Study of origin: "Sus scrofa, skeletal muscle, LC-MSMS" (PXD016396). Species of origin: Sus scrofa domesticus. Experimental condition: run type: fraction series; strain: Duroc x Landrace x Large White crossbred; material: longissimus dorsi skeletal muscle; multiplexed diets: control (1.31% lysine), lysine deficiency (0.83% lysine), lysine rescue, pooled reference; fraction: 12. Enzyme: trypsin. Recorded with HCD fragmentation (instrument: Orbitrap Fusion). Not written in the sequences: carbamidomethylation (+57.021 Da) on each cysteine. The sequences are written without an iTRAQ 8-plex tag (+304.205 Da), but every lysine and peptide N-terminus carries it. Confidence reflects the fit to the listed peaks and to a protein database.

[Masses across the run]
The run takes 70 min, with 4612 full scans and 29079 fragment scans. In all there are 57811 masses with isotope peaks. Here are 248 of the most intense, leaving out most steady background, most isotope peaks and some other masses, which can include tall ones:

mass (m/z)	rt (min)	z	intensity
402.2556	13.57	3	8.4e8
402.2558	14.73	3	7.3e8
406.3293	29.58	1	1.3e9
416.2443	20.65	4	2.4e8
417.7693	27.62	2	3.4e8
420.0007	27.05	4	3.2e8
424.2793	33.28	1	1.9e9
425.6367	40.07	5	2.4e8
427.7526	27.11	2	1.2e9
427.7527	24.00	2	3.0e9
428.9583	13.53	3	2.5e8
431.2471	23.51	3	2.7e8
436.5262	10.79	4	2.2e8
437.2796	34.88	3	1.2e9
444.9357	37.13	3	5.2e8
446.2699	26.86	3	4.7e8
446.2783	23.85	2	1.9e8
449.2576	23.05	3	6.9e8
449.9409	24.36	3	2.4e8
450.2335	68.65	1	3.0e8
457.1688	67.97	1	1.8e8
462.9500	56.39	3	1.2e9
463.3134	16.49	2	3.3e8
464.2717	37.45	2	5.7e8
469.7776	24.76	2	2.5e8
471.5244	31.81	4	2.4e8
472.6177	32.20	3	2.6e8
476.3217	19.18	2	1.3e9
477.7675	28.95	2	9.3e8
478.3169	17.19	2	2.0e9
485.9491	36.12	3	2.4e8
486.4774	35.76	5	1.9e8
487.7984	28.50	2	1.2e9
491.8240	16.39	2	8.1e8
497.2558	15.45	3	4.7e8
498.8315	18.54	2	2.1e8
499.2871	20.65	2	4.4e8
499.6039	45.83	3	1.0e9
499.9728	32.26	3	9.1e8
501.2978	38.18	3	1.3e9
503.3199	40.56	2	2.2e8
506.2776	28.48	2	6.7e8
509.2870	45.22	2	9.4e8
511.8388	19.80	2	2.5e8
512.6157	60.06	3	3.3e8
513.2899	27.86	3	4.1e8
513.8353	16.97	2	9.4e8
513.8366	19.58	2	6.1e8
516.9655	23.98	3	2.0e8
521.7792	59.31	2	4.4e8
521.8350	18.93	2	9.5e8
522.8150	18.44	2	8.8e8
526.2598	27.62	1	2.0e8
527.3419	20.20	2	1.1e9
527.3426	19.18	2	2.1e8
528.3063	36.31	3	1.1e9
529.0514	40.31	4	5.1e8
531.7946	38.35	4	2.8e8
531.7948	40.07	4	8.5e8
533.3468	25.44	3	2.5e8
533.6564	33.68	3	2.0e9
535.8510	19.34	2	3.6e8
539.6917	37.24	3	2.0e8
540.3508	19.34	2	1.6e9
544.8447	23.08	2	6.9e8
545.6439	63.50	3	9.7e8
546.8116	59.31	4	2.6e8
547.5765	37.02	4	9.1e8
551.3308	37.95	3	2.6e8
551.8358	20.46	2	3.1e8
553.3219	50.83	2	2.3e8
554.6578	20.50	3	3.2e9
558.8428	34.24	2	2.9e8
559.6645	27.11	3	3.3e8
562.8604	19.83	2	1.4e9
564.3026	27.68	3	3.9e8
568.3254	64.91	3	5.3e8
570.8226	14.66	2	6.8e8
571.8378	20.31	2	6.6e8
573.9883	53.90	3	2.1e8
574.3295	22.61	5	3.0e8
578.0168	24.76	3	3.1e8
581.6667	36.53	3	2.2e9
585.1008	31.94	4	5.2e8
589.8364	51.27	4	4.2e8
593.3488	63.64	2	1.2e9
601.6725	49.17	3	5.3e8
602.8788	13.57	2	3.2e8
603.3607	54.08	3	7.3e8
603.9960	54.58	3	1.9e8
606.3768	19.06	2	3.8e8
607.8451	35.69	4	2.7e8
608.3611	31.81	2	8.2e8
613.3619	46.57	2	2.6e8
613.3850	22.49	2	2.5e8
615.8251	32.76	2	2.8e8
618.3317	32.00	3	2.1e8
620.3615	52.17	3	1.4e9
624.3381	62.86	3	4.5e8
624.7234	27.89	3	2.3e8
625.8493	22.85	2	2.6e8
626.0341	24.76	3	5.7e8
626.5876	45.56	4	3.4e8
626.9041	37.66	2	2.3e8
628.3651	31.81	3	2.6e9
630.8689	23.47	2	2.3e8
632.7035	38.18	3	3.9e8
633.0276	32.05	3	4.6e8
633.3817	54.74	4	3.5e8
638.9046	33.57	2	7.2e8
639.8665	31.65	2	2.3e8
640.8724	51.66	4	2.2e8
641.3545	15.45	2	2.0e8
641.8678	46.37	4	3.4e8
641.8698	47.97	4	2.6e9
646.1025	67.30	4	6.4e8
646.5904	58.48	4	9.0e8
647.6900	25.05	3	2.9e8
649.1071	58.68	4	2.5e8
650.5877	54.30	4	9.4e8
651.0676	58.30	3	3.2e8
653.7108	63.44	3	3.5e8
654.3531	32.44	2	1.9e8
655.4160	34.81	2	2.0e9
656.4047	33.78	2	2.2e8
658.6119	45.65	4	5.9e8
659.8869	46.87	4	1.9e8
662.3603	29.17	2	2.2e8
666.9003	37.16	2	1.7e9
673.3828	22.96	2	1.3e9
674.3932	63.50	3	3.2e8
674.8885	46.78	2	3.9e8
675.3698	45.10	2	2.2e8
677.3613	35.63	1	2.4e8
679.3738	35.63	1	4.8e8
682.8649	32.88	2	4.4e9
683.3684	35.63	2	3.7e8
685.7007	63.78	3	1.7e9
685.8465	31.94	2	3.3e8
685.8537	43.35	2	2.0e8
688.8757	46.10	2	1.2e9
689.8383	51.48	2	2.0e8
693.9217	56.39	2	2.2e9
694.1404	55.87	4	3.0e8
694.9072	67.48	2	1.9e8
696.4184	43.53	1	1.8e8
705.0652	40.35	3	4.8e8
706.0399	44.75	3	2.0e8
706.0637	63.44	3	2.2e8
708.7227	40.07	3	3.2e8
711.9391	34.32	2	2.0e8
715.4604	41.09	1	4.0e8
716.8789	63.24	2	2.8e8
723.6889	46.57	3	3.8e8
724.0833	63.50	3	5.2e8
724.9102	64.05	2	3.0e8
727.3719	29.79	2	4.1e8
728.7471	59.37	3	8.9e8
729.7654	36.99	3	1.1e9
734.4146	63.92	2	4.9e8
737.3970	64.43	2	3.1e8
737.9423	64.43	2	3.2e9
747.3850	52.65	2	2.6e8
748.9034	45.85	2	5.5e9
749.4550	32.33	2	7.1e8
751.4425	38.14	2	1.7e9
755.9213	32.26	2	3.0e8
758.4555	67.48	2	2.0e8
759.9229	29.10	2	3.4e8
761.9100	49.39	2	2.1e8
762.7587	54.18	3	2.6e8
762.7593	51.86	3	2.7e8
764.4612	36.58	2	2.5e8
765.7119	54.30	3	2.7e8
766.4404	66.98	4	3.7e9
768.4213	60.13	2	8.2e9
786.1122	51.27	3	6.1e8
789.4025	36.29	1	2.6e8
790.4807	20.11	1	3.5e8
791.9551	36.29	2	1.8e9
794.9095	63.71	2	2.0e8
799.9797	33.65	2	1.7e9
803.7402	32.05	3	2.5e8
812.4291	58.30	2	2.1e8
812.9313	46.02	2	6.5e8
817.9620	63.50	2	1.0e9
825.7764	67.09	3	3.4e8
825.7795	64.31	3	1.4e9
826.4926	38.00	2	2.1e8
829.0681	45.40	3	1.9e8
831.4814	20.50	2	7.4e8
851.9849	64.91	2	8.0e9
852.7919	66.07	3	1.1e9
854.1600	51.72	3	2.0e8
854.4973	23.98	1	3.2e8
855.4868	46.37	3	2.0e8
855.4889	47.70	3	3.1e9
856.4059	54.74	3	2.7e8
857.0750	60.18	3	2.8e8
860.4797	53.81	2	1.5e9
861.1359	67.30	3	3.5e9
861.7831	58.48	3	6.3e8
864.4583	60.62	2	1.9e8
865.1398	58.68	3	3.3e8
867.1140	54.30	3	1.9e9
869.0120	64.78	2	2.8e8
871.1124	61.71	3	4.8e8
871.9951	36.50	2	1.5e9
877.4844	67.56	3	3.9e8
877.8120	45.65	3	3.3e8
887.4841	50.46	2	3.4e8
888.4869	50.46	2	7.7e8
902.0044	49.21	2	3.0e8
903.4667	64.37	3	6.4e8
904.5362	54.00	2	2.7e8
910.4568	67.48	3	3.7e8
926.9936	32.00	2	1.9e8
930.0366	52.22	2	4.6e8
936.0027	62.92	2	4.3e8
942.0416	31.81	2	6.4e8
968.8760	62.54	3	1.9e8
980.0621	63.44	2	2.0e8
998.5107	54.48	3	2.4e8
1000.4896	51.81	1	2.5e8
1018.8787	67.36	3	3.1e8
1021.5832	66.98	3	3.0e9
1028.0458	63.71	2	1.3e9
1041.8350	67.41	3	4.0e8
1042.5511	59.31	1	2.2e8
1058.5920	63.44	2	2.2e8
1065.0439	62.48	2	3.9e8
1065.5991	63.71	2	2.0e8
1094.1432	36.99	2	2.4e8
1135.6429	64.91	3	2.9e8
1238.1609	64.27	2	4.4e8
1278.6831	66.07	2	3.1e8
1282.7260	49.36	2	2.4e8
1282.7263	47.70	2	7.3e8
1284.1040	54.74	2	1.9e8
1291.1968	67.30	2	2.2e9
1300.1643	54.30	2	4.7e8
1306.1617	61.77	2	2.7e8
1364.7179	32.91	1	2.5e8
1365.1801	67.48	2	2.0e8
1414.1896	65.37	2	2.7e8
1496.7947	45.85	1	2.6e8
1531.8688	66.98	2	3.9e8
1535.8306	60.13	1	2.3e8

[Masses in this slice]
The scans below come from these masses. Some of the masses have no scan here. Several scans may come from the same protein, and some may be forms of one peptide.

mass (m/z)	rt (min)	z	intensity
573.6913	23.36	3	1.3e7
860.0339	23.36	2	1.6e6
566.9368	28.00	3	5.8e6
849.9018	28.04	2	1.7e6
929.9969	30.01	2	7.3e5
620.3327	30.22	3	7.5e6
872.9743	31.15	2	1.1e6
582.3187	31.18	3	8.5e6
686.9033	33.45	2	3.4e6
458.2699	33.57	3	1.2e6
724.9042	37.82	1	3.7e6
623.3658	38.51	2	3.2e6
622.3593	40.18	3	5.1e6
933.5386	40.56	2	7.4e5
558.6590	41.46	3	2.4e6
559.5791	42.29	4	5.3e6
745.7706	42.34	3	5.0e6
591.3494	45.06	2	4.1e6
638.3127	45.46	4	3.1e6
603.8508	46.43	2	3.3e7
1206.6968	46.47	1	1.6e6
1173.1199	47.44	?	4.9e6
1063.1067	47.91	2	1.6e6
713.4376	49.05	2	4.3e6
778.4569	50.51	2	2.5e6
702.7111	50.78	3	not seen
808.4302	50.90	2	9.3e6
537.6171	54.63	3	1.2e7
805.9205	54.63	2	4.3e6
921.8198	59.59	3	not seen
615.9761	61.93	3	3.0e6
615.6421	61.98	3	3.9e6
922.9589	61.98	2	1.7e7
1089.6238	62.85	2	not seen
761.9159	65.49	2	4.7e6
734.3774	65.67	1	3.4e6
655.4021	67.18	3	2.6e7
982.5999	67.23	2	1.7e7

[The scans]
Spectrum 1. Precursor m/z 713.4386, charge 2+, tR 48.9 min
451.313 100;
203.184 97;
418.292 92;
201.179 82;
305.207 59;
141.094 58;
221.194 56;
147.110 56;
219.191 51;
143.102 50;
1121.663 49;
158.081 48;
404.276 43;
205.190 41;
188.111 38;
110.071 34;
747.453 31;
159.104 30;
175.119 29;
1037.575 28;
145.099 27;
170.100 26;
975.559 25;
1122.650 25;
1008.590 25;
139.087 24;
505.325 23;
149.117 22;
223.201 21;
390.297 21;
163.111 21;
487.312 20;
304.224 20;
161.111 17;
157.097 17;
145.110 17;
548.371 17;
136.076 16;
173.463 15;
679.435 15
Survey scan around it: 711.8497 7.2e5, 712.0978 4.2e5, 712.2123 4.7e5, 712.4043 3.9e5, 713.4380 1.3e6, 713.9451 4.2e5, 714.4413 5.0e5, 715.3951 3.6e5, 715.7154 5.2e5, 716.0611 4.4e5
Plausible peptides: {"ISLELDK": "85%"}
From: Dehydrogenase/reductase SDR family member 7C (DHRS7C, A0A8W4FF55)
Matched peaks:
451.313 y1
679.435 y3
1008.590 y6
418.292 b1
505.325 b2
747.453 b4
975.559 b6
487.312 b2-18
390.297 a1

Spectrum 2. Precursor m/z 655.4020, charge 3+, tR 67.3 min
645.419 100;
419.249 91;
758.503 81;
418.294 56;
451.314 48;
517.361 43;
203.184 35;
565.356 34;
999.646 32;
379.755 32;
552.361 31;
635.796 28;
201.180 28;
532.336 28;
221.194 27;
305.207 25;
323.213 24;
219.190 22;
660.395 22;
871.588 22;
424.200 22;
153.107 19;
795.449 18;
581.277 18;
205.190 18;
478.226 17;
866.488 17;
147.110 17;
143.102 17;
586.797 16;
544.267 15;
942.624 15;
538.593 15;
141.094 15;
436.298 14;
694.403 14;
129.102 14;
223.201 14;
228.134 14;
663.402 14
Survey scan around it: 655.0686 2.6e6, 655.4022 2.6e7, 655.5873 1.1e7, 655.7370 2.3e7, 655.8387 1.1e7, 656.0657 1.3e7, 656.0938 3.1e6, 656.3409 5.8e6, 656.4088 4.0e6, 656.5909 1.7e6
Plausible peptides: {"IVQLLAGVADQTK": "99%"}
From: Solute carrier family 25 member 12 (SLC25A12, A0A8D1PGY1)
Matched peaks:
451.314 y1
552.361 y2
795.449 y4
866.488 y5
660.395 y10^2
418.294 b1
517.361 b2
645.419 b3
758.503 b4
871.588 b5
942.624 b6
999.646 b7
663.402 y3-17
228.134 VQ internal

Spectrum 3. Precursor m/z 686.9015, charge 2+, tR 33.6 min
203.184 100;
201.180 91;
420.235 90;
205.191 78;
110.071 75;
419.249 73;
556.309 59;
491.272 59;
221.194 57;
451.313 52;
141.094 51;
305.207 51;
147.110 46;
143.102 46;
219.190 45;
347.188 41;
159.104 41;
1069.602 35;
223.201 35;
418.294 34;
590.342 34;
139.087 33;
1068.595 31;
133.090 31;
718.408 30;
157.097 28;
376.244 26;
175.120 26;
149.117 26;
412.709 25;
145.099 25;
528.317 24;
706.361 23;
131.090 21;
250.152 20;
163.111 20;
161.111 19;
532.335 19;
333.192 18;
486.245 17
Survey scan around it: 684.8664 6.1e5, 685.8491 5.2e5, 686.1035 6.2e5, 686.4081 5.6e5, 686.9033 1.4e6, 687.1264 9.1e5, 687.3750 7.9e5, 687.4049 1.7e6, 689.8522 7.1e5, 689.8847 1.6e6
Plausible peptides: {"DAVQFGK": "95%"}
From: MICOS complex subunit (A0A8D0MIB2)
Matched peaks:
451.313 y1
420.235 b1
491.272 b2
590.342 b3
718.408 b4
305.207 cleaved tag

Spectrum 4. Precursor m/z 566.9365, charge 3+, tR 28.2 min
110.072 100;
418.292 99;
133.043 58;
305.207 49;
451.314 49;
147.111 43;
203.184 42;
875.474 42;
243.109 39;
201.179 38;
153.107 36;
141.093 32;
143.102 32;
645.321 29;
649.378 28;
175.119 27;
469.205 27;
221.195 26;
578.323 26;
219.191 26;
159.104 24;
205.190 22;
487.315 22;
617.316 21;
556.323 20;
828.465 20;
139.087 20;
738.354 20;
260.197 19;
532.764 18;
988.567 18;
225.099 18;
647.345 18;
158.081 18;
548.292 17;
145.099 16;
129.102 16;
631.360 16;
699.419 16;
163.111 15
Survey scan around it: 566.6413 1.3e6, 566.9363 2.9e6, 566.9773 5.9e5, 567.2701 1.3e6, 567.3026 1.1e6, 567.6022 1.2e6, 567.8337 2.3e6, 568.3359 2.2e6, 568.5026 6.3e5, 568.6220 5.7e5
Plausible peptides: {"ICCLQNHPEHS": "99%"}
From: Glycerol-3-phosphate dehydrogenase [NAD(+)] (A0A8D1GPN9)
Matched peaks:
243.109 y2
469.205 y4
418.292 b1
578.323 b2
738.354 b3
225.099 y2-18
110.072 imm(H)
133.043 imm(C(cam))

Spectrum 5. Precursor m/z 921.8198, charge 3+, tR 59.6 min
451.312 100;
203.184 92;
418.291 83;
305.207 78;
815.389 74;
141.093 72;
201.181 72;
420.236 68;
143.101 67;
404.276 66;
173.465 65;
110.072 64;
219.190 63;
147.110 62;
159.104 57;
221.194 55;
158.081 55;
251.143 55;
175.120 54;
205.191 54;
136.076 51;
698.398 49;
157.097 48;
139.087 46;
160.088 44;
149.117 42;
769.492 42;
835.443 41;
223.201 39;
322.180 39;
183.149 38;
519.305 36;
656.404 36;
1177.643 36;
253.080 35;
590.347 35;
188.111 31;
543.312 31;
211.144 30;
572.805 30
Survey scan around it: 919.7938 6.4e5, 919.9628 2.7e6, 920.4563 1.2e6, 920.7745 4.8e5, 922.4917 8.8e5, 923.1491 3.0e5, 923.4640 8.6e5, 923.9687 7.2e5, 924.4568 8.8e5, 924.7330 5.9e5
Plausible peptides: {"EQLHFGQPSSYFVQLPQAVQR": "60%"}
From: Kynurenine--oxoglutarate transaminase 1 (KYAT1, A0A8D2C880), if the peptide is right
Matched peaks:
175.120 y1
698.398 y6
572.805 b7^2
110.072 imm(H)
136.076 imm(Y)

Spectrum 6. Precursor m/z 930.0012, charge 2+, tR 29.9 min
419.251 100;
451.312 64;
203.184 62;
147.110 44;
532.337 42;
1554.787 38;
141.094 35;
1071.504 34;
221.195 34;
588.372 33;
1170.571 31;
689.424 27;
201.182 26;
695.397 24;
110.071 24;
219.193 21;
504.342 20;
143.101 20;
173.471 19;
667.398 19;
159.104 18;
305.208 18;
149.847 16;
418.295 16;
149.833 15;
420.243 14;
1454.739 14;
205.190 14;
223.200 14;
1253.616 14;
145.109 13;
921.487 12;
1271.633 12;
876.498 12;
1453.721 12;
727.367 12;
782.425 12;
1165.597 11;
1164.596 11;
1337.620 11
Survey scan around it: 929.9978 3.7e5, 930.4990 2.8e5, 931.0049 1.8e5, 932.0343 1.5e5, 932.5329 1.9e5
Plausible peptides: {"NLYSCEVTHK": "99%"}
From: Ig-like domain-containing protein (A0A4X1W4H6)
Matched peaks:
451.312 y1
588.372 y2
689.424 y3
1164.596 y7
419.251 b1
532.337 b2
695.397 b3
782.425 b4
1071.504 b6
1170.571 b7
1271.633 b8
1253.616 b8-18
504.342 a2
667.398 a3
921.487 precursor-17^2
110.071 imm(H)
305.208 cleaved tag
1165.597 y7 M+1

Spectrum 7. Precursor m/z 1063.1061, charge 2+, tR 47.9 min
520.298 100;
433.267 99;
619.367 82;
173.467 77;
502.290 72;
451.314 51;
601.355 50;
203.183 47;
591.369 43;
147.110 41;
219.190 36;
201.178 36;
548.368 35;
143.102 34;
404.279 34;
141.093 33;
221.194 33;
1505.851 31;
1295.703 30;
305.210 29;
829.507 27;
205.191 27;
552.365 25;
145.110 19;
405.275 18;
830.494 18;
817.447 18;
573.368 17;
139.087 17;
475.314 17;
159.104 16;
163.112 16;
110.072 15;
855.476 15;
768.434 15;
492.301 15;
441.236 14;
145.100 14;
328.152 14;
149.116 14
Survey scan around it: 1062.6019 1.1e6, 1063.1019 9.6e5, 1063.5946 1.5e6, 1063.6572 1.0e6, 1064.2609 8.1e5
Plausible peptides: {"QSVPLPTELSSETK isolated at M+1": "99%"}
From: MICOS complex subunit (A0A8D0MIB2)
Matched peaks:
451.314 y1
552.365 y2
768.434 y4
855.476 y5
1295.703 y9
1505.851 y11
433.267 b1
520.298 b2
619.367 b3
829.507 b5
502.290 b2-18
601.355 b3-18
405.275 a1
492.301 a2
591.369 a3
441.236 LPTE internal
305.210 cleaved tag

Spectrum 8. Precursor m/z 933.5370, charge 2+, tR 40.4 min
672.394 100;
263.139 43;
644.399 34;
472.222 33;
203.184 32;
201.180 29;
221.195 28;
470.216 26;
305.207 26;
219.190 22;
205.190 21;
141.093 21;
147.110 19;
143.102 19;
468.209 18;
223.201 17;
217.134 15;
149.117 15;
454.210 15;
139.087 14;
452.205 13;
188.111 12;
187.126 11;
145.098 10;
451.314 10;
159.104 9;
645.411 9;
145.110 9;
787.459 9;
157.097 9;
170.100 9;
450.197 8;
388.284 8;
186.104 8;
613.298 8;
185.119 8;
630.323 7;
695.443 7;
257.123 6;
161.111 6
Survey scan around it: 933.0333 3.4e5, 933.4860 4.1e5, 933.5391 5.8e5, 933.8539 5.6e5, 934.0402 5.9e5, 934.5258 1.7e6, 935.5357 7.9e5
Plausible peptides: not identified

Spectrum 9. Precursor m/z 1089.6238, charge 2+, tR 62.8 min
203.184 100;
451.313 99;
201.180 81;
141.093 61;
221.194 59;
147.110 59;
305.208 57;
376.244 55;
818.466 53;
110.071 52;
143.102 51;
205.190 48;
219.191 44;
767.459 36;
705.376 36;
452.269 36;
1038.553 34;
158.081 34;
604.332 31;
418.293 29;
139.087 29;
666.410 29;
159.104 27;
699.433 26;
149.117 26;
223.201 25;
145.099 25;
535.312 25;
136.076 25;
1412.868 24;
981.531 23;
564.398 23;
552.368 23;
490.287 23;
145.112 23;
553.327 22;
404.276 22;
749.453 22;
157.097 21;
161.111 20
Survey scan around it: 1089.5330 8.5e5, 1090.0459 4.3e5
Plausible peptides: {"ANNTLYGLSAGIFTK": "99%"}
From: Aldehyde dehydrogenase 1A1 (A0A8D1TNV3)
Matched peaks:
451.313 y1
552.368 y2
699.433 y3
376.244 b1
490.287 b2
604.332 b3
705.376 b4
818.466 b5
981.531 b6
1038.553 b7
136.076 imm(Y)

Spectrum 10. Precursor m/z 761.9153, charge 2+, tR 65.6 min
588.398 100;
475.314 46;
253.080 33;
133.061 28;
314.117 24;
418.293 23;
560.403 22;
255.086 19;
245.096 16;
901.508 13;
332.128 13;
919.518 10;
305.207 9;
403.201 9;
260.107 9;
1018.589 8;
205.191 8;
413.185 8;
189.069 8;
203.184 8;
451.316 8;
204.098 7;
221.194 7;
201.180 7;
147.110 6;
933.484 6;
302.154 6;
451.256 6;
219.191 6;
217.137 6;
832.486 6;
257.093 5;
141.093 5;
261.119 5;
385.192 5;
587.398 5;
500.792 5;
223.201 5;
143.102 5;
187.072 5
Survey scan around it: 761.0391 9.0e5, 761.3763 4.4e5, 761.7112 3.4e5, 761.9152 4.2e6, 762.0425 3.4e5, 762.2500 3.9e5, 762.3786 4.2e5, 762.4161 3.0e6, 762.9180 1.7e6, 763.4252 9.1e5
Plausible peptides: {"LGIPM[+15.9949]SVLMGAN": "60%", "LGIP[+15.9949]MSVLMGAN": "40%"}
From: Glycerol-3-phosphate dehydrogenase [NAD(+)] (A0A8D1GPN9)
Matched peaks under the best match:
133.061 y1
204.098 y2
261.119 y3
418.293 b1
475.314 b2
588.398 b3
832.486 b5
919.518 b6
1018.589 b7
187.072 y2-17
901.508 b6-18
560.403 a3
189.069 MG internal
245.096 PM[+15.9949] internal
260.107 MGA internal
302.154 LMG internal
314.117 PM[+15.9949]S-18 internal
332.128 PM[+15.9949]S internal

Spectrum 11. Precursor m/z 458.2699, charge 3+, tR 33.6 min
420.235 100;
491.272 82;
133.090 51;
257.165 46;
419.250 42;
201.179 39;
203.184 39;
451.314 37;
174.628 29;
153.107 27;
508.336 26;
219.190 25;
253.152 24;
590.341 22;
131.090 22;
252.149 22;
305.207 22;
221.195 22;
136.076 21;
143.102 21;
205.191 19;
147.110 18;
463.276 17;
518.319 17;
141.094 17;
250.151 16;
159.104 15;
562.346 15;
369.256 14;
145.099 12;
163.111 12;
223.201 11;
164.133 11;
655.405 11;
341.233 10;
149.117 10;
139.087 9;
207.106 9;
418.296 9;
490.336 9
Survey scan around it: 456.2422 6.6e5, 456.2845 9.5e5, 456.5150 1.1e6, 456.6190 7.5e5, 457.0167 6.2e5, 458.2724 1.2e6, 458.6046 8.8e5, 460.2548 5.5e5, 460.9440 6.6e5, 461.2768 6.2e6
The same neutral mass as scan 3, at another charge and at about the same time. The peaks in common include that scan's b1, b2, b3 and y1.
Plausible peptides: {"DAVQFGK": "98%"}
From: MICOS complex subunit (A0A8D0MIB2)
Matched peaks:
451.314 y1
508.336 y2
655.405 y3
420.235 b1
491.272 b2
590.341 b3
463.276 a2
562.346 a3
305.207 cleaved tag

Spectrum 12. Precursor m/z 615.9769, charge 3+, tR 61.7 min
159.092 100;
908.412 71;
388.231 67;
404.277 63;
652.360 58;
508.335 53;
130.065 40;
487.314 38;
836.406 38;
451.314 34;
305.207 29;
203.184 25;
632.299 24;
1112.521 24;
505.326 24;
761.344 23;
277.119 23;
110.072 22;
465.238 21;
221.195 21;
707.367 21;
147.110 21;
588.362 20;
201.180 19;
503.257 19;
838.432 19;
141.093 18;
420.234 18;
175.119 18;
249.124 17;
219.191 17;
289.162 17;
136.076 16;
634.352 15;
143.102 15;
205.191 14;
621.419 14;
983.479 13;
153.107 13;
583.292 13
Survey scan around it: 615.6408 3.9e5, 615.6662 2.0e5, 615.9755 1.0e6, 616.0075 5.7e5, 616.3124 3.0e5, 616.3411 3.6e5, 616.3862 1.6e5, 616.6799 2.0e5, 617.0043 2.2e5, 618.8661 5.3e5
Plausible peptides: {"VTM[+15.9949]WVFEEDVGGR isolated at M+1": "99%"}
From: Glycerol-3-phosphate dehydrogenase [NAD(+)] (A0A8D1GPN9)
Matched peaks:
175.119 y1
289.162 y3
388.231 y4
503.257 y5
632.299 y6
761.344 y7
908.412 y8
404.277 b1
505.326 b2
652.360 b3
838.432 b4
487.314 b2-18
588.362 b3-64
634.352 b3-18
249.124 FE-28 internal
277.119 FE internal
159.092 imm(W)

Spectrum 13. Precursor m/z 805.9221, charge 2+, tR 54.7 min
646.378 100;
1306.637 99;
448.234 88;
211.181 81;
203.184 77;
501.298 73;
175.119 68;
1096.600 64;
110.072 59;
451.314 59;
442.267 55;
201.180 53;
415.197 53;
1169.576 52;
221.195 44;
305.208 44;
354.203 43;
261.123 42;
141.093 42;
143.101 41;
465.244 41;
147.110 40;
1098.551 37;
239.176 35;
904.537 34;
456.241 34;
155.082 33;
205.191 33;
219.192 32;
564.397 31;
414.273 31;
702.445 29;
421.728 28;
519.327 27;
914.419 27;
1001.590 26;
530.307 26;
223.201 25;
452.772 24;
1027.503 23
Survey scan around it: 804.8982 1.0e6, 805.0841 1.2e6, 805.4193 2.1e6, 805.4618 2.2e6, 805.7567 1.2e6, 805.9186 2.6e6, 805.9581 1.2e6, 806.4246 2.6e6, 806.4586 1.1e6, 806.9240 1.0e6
Plausible peptides: {"HAALGFFDCLR": "99%"}
From: Dehydrogenase/reductase SDR family member 7C (DHRS7C, A0A8W4FF55)
Matched peaks:
175.119 y1
448.234 y3
914.419 y7
1027.503 y8
1169.576 y10
442.267 b1
414.273 a1
110.072 imm(H)

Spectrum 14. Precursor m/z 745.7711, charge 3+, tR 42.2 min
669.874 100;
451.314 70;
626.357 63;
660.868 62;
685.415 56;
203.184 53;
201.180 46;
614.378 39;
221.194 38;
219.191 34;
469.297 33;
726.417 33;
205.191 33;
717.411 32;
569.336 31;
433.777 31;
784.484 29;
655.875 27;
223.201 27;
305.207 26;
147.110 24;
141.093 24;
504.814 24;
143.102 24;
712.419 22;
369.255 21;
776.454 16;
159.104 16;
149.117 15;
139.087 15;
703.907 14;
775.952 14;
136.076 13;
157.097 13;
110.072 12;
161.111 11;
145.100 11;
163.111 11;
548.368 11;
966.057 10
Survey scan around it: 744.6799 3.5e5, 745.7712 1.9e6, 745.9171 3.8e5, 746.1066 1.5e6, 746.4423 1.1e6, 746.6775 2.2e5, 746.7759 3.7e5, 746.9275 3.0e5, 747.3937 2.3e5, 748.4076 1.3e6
Plausible peptides: {"KEAAENSLVAYK": "99%"}
From: 14-3-3 protein epsilon (CRK, A0A8D0U348)
Matched peaks:
451.314 y1
614.378 y2
685.415 y3
784.484 y4
369.255 b1^2
433.777 b2^2
469.297 b3^2
504.814 b4^2
569.336 b5^2
626.357 b6^2
669.874 b7^2
726.417 b8^2
775.952 b9^2
660.868 b7-18^2
717.411 b8-18^2
136.076 imm(Y)
776.454 b9^2 M+1

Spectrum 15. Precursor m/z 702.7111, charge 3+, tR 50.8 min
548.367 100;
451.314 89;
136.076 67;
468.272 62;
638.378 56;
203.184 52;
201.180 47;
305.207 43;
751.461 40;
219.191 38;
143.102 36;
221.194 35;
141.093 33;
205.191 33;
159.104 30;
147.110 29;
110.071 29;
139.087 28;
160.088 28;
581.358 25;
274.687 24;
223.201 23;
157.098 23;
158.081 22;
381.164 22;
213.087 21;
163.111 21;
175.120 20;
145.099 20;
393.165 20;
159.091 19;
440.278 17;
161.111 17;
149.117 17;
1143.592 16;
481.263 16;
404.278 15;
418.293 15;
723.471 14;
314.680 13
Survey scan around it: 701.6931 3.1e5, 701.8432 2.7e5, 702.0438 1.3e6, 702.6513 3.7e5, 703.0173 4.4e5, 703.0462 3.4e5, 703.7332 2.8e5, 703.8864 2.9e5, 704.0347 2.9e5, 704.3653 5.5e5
Plausible peptides: {"YLGLYNDPNSN[+0.9840]PK isolated at M+2": "60%", "YLGLYNDPN[+0.9840]SNPK isolated at M+2": "25%"}
From: Solute carrier family 25 member 12 (SLC25A12, A0A8D1PGY1)
Matched peaks under the best match:
451.314 y1
548.367 y2
274.687 y2^2
481.263 y6^2
468.272 b1
581.358 b2
638.378 b3
751.461 b4
1143.592 b7
440.278 a1
213.087 DP internal
136.076 imm(Y)

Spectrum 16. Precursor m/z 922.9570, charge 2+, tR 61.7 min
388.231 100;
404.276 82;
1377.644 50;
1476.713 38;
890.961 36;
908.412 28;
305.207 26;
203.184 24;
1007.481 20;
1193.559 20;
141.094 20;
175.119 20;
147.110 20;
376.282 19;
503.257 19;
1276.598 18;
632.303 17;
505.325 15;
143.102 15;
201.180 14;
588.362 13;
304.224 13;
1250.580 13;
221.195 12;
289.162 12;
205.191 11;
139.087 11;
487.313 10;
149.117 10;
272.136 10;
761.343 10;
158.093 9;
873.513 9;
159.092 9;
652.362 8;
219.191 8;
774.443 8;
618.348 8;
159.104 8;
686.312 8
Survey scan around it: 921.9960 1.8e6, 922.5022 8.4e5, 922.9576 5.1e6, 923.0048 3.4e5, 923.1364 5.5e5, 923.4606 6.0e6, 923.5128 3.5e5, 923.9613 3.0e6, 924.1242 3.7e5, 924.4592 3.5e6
Plausible peptides: {"VTM[+15.9949]WVFEEDVGGR": "99%"}
From: Glycerol-3-phosphate dehydrogenase [NAD(+)] (A0A8D1GPN9)
Matched peaks:
175.119 y1
289.162 y3
388.231 y4
503.257 y5
632.303 y6
761.343 y7
908.412 y8
1007.481 y9
1193.559 y10
505.325 b2
652.362 b3
158.093 y1-17
272.136 y3-17
1276.598 y11-64
1377.644 y12-64
588.362 b3-64
774.443 b4-64
873.513 b5-64
376.282 a1
890.961 precursor-64^2
159.092 imm(W)

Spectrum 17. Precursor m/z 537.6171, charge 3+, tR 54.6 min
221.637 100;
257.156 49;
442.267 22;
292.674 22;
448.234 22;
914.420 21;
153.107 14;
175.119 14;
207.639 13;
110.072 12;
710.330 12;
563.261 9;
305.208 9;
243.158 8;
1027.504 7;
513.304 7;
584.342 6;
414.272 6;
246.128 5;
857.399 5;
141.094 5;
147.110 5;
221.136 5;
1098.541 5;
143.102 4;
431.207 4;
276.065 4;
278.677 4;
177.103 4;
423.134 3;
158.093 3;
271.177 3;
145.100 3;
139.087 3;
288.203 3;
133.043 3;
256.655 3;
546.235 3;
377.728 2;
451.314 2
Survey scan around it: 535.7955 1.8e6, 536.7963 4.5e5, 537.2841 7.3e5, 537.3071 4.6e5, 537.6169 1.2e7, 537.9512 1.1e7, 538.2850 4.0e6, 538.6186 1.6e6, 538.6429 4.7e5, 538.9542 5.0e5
The same neutral mass as scan 13, at another charge and at about the same time. The peaks in common include that scan's b1, y1, y3, y7 and y8.
Plausible peptides: {"HAALGFFDCLR": "99%"}
From: Dehydrogenase/reductase SDR family member 7C (DHRS7C, A0A8W4FF55)
Matched peaks:
175.119 y1
288.203 y2
448.234 y3
563.261 y4
710.330 y5
857.399 y6
914.420 y7
1027.504 y8
1098.541 y9
442.267 b1
221.637 b1^2
513.304 b2
257.156 b2^2
584.342 b3
292.674 b3^2
377.728 b5^2
158.093 y1-17
271.177 y2-17
431.207 y3-17
546.235 y4-17
276.065 DC internal
423.134 FDC internal
110.072 imm(H)
133.043 imm(C(cam))

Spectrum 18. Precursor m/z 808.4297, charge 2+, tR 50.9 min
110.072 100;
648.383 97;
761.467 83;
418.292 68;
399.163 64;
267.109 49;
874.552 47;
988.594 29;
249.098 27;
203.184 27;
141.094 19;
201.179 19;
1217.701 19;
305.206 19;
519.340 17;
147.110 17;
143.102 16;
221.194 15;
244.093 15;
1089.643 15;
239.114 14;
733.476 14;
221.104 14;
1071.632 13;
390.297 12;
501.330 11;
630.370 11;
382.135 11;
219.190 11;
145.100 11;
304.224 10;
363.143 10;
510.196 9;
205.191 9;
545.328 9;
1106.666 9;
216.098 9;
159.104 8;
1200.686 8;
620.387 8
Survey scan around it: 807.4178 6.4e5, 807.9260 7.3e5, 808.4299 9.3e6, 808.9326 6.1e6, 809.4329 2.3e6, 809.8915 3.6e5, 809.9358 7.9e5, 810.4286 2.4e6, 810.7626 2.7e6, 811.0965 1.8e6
Plausible peptides: {"LTEIINTQHEN": "99%"}
From: Glycerol-3-phosphate dehydrogenase [NAD(+)] (A0A8D1GPN9)
Matched peaks:
399.163 y3
418.292 b1
519.340 b2
648.383 b3
761.467 b4
874.552 b5
988.594 b6
1089.643 b7
1217.701 b8
244.093 y2-18
382.135 y3-17
510.196 y4-17
363.143 y6-17^2
501.330 b2-18
630.370 b3-18
1071.632 b7-18
1200.686 b8-17
390.297 a1
620.387 a3
733.476 a4
216.098 NT internal
239.114 HE-28 internal
249.098 HE-18 internal
267.109 HE internal
110.072 imm(H)

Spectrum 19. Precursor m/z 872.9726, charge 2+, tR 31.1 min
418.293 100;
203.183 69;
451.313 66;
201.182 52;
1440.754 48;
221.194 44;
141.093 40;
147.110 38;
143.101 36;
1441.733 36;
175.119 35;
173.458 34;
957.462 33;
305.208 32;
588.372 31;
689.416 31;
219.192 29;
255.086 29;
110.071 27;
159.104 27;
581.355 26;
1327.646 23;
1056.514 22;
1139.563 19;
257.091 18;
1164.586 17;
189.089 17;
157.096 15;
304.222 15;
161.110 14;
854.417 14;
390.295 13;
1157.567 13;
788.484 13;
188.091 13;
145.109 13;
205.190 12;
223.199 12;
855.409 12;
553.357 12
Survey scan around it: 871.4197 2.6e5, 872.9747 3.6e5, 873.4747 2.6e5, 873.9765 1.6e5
Against scan 6, the neutral mass is about 114.06 Da lighter. The peaks in common include that scan's y1, y2, y3 and y7. Moved by the same mass: scan 6's b6 to 957.462 (b5 here), b7 to 1056.514 (b6 here), b8 to 1157.567 (b7 here).
Plausible peptides: {"LYSCEVTHK": "99%"}
From: Ig-like domain-containing protein (A0A4X1W4H6)
Matched peaks:
451.313 y1
588.372 y2
689.416 y3
788.484 y4
1164.586 y7
1327.646 y8
418.293 b1
581.355 b2
957.462 b5
1056.514 b6
1157.567 b7
1139.563 b7-18
390.295 a1
553.357 a2
110.071 imm(H)
305.208 cleaved tag

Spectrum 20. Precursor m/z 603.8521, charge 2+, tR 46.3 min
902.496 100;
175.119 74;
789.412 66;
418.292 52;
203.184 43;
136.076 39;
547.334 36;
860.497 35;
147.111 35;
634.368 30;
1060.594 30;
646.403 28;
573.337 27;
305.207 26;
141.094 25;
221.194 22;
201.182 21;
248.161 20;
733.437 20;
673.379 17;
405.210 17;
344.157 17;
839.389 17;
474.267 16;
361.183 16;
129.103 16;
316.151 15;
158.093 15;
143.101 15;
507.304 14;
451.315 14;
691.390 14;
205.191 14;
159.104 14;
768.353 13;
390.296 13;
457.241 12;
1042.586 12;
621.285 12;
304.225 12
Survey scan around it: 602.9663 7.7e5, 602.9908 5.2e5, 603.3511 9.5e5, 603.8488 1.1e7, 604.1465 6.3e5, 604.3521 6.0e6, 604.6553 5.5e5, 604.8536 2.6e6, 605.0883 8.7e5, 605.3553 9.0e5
Plausible peptides: {"ISEVIGER": "99%"}
From: Glycerol-3-phosphate dehydrogenase [NAD(+)] (A0A8D1GPN9)
Matched peaks:
175.119 y1
361.183 y3
474.267 y4
573.337 y5
789.412 y7
418.292 b1
634.368 b3
733.437 b4
158.093 y1-17
344.157 y3-17
457.241 y4-17
390.296 a1
316.151 SEV internal

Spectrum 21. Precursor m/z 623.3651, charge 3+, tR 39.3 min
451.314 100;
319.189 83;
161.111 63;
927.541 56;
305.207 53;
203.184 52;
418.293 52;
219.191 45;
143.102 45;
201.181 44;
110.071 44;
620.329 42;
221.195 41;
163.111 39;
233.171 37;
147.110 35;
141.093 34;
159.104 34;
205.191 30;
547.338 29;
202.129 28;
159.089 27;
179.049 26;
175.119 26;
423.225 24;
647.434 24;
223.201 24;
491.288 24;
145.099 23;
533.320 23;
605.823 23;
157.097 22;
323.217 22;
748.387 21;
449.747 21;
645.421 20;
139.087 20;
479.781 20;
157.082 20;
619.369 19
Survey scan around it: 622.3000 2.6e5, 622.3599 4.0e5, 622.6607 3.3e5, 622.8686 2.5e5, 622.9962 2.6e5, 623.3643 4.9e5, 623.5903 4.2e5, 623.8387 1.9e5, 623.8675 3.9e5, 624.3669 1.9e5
Plausible peptides: {"LDHLDPPQPPK isolated at M+3": "95%"}
From: Hedgehog acyltransferase like (HHATL, A0A8D0W508)
Matched peaks:
451.314 y1
645.421 y3
323.217 y3^2
418.293 b1
533.320 b2
449.747 b5^2
110.071 imm(H)

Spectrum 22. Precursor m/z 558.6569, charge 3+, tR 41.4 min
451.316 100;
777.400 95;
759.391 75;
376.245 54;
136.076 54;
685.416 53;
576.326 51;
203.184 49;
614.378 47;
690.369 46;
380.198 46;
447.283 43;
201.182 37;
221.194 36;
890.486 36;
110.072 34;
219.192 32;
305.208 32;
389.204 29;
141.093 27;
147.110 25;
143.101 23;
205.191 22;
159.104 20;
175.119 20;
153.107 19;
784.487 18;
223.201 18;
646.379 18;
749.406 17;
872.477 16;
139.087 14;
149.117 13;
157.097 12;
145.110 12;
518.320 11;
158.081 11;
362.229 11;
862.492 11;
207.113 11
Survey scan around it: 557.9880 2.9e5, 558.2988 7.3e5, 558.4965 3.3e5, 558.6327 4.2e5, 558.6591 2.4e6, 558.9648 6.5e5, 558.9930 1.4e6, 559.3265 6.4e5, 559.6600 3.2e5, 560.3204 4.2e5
Relative to scan 14, the neutral mass is about 561.34 Da lighter. The peaks in common include that scan's y1, y2, y3 and y4.
Plausible peptides: {"AAENSLVAYK": "99%"}
From: 14-3-3 protein epsilon (CRK, A0A8D0U348)
Matched peaks:
451.316 y1
614.378 y2
685.416 y3
784.487 y4
376.245 b1
447.283 b2
576.326 b3
690.369 b4
777.400 b5
890.486 b6
759.391 b5-18
872.477 b6-18
749.406 a5
862.492 a6
136.076 imm(Y)

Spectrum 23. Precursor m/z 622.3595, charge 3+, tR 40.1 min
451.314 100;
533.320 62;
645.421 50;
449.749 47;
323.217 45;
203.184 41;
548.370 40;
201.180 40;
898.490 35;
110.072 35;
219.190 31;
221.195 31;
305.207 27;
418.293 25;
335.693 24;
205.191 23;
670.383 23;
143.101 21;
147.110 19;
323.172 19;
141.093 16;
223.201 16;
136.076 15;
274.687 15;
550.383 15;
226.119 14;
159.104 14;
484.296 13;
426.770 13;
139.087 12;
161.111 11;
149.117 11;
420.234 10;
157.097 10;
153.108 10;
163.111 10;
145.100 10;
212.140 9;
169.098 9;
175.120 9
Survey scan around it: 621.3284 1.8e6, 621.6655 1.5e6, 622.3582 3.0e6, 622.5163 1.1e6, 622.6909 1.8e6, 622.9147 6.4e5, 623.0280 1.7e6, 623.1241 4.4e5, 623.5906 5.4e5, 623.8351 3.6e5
Plausible peptides: {"LDHLDPPQPPK": "99%"}
From: Hedgehog acyltransferase like (HHATL, A0A8D0W508)
Matched peaks:
451.314 y1
548.370 y2
274.687 y2^2
645.421 y3
323.217 y3^2
484.296 y6^2
418.293 b1
533.320 b2
670.383 b3
335.693 b3^2
898.490 b5
449.749 b5^2
226.119 PQ internal
323.172 PPQ internal
110.072 imm(H)

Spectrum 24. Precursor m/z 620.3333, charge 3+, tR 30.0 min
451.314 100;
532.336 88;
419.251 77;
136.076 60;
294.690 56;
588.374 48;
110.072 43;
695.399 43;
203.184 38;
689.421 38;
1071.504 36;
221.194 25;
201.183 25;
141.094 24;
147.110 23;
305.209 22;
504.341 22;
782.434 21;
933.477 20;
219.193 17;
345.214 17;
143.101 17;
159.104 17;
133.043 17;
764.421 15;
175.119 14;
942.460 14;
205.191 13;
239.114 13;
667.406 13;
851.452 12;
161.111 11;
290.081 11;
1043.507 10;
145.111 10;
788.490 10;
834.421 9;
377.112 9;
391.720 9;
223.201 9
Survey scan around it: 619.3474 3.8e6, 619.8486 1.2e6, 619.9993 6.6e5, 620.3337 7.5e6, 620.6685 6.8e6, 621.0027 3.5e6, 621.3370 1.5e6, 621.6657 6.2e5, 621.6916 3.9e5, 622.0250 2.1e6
The same neutral mass as scan 6, in a different charge state and at about the same time. Shared peaks include scan 6's b1, b2, b3, b4, b6, y1, y2 and y3.
Plausible peptides: {"NLYSCEVTHK": "99%"}
From: Ig-like domain-containing protein (A0A4X1W4H6)
Matched peaks:
451.314 y1
588.374 y2
294.690 y2^2
689.421 y3
345.214 y3^2
788.490 y4
419.251 b1
532.336 b2
695.399 b3
782.434 b4
942.460 b5
1071.504 b6
764.421 b4-18
504.341 a2
667.406 a3
1043.507 a6
239.114 TH internal
290.081 CE internal
377.112 SCE internal
110.072 imm(H)
133.043 imm(C(cam))
136.076 imm(Y)
305.209 cleaved tag

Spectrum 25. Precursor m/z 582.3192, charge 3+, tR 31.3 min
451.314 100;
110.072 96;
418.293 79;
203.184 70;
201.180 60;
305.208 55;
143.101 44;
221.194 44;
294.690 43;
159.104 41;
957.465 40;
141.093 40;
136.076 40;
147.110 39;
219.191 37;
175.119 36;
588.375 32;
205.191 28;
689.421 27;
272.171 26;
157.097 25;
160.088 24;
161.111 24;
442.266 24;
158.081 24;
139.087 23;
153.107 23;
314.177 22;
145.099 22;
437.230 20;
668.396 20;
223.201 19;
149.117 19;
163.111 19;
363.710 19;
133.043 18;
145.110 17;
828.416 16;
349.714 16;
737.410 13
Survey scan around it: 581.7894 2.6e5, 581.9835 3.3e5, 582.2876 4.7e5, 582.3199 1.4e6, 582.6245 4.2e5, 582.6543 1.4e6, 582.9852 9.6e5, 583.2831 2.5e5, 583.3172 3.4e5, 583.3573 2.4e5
The same neutral mass as scan 19, at another charge and at about the same time. Recurring here: that scan's b1, b5, y1, y2 and y3.
Plausible peptides: {"LYSCEVTHK": "99%"}
From: Ig-like domain-containing protein (A0A4X1W4H6)
Matched peaks:
451.314 y1
588.375 y2
294.690 y2^2
689.421 y3
418.293 b1
668.396 b3
828.416 b4
957.465 b5
110.072 imm(H)
133.043 imm(C(cam))
136.076 imm(Y)

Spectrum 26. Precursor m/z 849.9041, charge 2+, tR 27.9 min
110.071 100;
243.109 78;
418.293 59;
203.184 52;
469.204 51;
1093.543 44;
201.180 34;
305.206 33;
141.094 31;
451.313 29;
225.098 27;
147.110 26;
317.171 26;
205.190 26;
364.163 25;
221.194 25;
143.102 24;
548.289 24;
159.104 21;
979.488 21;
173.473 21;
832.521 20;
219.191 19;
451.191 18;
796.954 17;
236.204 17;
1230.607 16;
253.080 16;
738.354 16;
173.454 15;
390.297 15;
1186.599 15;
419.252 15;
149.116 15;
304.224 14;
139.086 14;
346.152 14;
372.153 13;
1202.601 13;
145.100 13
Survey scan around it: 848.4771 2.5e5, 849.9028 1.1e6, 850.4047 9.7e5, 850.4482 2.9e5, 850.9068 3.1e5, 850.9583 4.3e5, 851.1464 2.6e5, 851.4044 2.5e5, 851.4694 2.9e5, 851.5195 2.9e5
The same neutral mass as scan 4, at another charge and at about the same time. Shared peaks include that scan's b1, b3, y2 and y4.
Plausible peptides: {"ICCLQNHPEHS": "99%"}
From: Glycerol-3-phosphate dehydrogenase [NAD(+)] (A0A8D1GPN9)
Matched peaks:
243.109 y2
372.153 y3
469.204 y4
418.293 b1
738.354 b3
979.488 b5
1093.543 b6
1230.607 b7
225.098 y2-18
451.191 y4-18
390.297 a1
1202.601 a7
346.152 HPE-18 internal
364.163 HPE internal
110.071 imm(H)

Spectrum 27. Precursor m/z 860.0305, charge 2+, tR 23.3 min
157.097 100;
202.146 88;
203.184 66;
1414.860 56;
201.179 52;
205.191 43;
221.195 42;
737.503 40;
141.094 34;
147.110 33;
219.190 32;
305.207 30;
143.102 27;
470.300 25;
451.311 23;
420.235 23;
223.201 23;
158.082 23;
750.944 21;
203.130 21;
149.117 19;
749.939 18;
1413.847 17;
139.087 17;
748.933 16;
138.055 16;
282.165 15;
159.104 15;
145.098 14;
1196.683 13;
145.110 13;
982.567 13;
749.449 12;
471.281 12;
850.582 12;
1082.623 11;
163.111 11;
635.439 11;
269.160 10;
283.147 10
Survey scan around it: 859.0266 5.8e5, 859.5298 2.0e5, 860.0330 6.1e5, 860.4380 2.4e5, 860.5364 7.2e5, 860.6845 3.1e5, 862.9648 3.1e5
Plausible peptides: {"KLTETSK": "90%"}
From: NADH dehydrogenase [ubiquinone] 1 alpha subcomplex subunit 10, mitochondrial (NDUFA10, A0A8D2BUJ8)
Matched peaks:
451.311 y1
982.567 y6
737.503 b1
850.582 b2

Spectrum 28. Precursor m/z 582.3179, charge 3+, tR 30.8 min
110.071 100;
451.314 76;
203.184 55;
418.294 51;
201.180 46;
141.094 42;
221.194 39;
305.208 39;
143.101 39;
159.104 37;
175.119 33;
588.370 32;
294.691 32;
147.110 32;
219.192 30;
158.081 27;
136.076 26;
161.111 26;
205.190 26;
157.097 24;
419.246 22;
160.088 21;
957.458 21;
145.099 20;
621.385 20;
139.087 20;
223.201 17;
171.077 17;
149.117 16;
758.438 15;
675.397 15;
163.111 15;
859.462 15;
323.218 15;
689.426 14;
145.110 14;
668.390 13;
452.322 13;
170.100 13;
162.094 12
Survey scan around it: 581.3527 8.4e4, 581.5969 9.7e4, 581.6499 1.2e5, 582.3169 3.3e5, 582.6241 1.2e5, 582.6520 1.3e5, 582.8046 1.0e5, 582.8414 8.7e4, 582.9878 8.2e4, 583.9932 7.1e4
Same neutral mass as scan 19, in a different charge state and at about the same time. Shared peaks include that scan's b1, b5, y1, y2 and y3.
Plausible peptides: {"LYSCEVTHK": "99%"}
From: Ig-like domain-containing protein (A0A4X1W4H6)
Matched peaks:
451.314 y1
588.370 y2
294.691 y2^2
689.426 y3
418.294 b1
668.390 b3
957.458 b5
110.071 imm(H)
136.076 imm(Y)
305.208 cleaved tag

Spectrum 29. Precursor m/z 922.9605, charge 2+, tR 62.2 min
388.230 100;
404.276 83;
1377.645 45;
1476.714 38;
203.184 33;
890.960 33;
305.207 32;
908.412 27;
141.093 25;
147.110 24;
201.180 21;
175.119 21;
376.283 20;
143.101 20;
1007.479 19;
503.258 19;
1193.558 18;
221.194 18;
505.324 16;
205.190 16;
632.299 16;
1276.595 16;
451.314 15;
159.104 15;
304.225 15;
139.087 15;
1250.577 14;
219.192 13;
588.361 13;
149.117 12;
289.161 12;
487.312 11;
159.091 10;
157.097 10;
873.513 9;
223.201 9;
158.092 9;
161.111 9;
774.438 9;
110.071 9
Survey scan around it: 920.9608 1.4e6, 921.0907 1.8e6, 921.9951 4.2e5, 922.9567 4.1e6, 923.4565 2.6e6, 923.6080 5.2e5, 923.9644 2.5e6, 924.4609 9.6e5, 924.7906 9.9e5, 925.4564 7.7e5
Same precursor as scan 16 and at about the same time. The peaks in common include scan 16's y1, y3, y4, y5, y6, y8, y9 and y10.
Plausible peptides: {"VTM[+15.9949]WVFEEDVGGR": "99%"}
From: Glycerol-3-phosphate dehydrogenase [NAD(+)] (A0A8D1GPN9)
Matched peaks:
175.119 y1
289.161 y3
388.230 y4
503.258 y5
632.299 y6
908.412 y8
1007.479 y9
1193.558 y10
404.276 b1
505.324 b2
158.092 y1-17
1276.595 y11-64
1377.645 y12-64
588.361 b3-64
873.513 b5-64
376.283 a1
890.960 precursor-64^2
157.097 VG internal
159.091 imm(W)

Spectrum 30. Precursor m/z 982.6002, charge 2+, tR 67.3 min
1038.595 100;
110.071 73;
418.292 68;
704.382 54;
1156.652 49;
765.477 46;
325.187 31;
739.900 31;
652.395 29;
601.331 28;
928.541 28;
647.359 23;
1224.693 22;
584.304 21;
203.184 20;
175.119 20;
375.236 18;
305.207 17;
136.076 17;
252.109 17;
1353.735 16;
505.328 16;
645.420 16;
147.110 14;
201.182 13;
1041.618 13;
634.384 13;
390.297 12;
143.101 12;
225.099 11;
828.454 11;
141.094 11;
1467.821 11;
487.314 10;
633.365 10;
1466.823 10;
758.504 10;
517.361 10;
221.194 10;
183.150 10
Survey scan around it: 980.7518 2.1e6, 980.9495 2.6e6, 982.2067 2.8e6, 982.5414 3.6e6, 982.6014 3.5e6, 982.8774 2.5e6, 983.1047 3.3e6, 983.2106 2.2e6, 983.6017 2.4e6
The same neutral mass as scan 2, at another charge and at about the same time. The peaks in common include that scan's b1, b2, b3 and b4.
Plausible peptides: {"IVQLLAGVADQTK": "90%"}
From: Solute carrier family 25 member 12 (SLC25A12, A0A8D1PGY1)
Matched peaks:
418.292 b1
517.361 b2
645.420 b3
758.504 b4
390.297 a1

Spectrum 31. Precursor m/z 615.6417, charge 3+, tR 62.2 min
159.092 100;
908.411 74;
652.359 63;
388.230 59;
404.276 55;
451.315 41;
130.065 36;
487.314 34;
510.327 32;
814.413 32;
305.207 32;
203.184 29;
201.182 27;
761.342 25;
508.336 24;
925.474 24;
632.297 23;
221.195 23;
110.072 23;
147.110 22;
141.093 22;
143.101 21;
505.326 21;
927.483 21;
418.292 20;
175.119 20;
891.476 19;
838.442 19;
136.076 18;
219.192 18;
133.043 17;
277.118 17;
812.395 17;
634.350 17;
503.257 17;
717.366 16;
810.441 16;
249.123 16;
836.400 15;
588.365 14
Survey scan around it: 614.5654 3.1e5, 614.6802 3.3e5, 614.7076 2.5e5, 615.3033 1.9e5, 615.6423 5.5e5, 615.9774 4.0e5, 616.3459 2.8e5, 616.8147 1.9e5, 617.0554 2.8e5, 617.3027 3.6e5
The same neutral mass as scan 29, at another charge and at about the same time. Recurring here: that scan's b2, y1, y4, y5, y6 and y8.
Plausible peptides: {"VTM[+15.9949]WVFEEDVGGR": "99%"}
From: Glycerol-3-phosphate dehydrogenase [NAD(+)] (A0A8D1GPN9)
Matched peaks:
175.119 y1
388.230 y4
503.257 y5
632.297 y6
761.342 y7
908.411 y8
505.326 b2
652.359 b3
838.442 b4
487.314 b2-18
588.365 b3-64
634.350 b3-18
249.123 FE-28 internal
277.118 FE internal
159.092 imm(W)

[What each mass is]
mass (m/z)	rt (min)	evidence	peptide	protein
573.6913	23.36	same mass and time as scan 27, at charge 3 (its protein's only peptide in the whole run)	KLTETSK	NDUFA10 (rests on one peptide)
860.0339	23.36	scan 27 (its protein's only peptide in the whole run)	KLTETSK	NDUFA10 (rests on one peptide)
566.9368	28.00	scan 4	ICCLQNHPEHS	Glycerol-3-phosphate dehydrogenase [NAD(+)] (A0A8D1GPN9)
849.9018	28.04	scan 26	ICCLQNHPEHS	Glycerol-3-phosphate dehydrogenase [NAD(+)] (A0A8D1GPN9)
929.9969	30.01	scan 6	NLYSCEVTHK	Ig-like domain-containing protein (A0A4X1W4H6)
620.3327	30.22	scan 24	NLYSCEVTHK	Ig-like domain-containing protein (A0A4X1W4H6)
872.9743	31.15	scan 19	LYSCEVTHK	Ig-like domain-containing protein (A0A4X1W4H6)
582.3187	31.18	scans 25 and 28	LYSCEVTHK	Ig-like domain-containing protein (A0A4X1W4H6)
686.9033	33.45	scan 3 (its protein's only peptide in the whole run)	DAVQFGK	MICOS complex subunit (A0A8D0MIB2) (rests on one peptide)
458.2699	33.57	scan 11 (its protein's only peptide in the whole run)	DAVQFGK	MICOS complex subunit (A0A8D0MIB2) (rests on one peptide)
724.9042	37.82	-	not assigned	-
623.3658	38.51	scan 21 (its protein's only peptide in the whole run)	LDHLDPPQPPK isolated at M+3	HHATL (rests on one peptide)
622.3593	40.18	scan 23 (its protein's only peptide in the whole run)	LDHLDPPQPPK	HHATL (rests on one peptide)
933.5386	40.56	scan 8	not assigned	-
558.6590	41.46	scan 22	AAENSLVAYK	CRK
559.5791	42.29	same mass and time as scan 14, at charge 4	KEAAENSLVAYK	CRK
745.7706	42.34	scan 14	KEAAENSLVAYK	CRK
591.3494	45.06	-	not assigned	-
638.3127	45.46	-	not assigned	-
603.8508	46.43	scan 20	ISEVIGER	Glycerol-3-phosphate dehydrogenase [NAD(+)] (A0A8D1GPN9)
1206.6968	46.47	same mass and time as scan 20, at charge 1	ISEVIGER	Glycerol-3-phosphate dehydrogenase [NAD(+)] (A0A8D1GPN9)
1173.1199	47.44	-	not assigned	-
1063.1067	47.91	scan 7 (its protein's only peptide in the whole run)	QSVPLPTELSSETK isolated at M+1	MICOS complex subunit (A0A8D0MIB2) (rests on one peptide)
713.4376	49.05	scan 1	ISLELDK	DHRS7C
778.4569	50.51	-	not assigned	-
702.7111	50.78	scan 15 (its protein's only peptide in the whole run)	YLGLYNDPNSN[+0.9840]PK isolated at M+2 (uncertain)	SLC25A12 (rests on one peptide)
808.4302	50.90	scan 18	LTEIINTQHEN	Glycerol-3-phosphate dehydrogenase [NAD(+)] (A0A8D1GPN9)
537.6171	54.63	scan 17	HAALGFFDCLR	DHRS7C
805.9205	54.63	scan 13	HAALGFFDCLR	DHRS7C
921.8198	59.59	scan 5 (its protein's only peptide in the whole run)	EQLHFGQPSSYFVQLPQAVQR (uncertain)	KYAT1, if the peptide is right (rests on one peptide)
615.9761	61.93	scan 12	VTM[+15.9949]WVFEEDVGGR isolated at M+1	Glycerol-3-phosphate dehydrogenase [NAD(+)] (A0A8D1GPN9)
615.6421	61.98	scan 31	VTM[+15.9949]WVFEEDVGGR	Glycerol-3-phosphate dehydrogenase [NAD(+)] (A0A8D1GPN9)
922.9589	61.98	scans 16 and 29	VTM[+15.9949]WVFEEDVGGR	Glycerol-3-phosphate dehydrogenase [NAD(+)] (A0A8D1GPN9)
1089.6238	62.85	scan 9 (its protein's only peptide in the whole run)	ANNTLYGLSAGIFTK	Aldehyde dehydrogenase 1A1 (A0A8D1TNV3) (rests on one peptide)
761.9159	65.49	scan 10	LGIPM[+15.9949]SVLMGAN (site uncertain)	Glycerol-3-phosphate dehydrogenase [NAD(+)] (A0A8D1GPN9)
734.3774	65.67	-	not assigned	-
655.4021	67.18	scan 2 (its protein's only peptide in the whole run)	IVQLLAGVADQTK	SLC25A12 (rests on one peptide)
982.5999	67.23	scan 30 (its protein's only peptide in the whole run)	IVQLLAGVADQTK	SLC25A12 (rests on one peptide)

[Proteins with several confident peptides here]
- Scans 1, 13 and 17: 2 peptides of Dehydrogenase/reductase SDR family member 7C (DHRS7C, A0A8W4FF55). These scans cover residues 148-154 and 206-216 of its 321 residues.
- Scans 2, 15 and 30: 2 peptides of Solute carrier family 25 member 12 (SLC25A12, A0A8D1PGY1). These scans cover residues 85-110 of its 719 residues.
- Scans 3, 7 and 11: 2 peptides of MICOS complex subunit (A0A8D0MIB2). These scans cover residues 92-98 and 219-232 of its 485 residues.
- Scans 4, 10, 12, 16, 18, 20, 26, 29 and 31: 5 peptides of Glycerol-3-phosphate dehydrogenase [NAD(+)] (A0A8D1GPN9). These scans cover residues 36-48, 50-60, 132-151 and 339-349 of its 349 residues.
- Scans 6, 19, 24, 25 and 28: 2 peptides of Ig-like domain-containing protein (A0A4X1W4H6). These scans cover residues 213-222 of its 239 residues.
- Scans 14 and 22: 2 peptides of 14-3-3 protein epsilon (CRK, A0A8D0U348). These scans cover residues 323-334 of its 436 residues.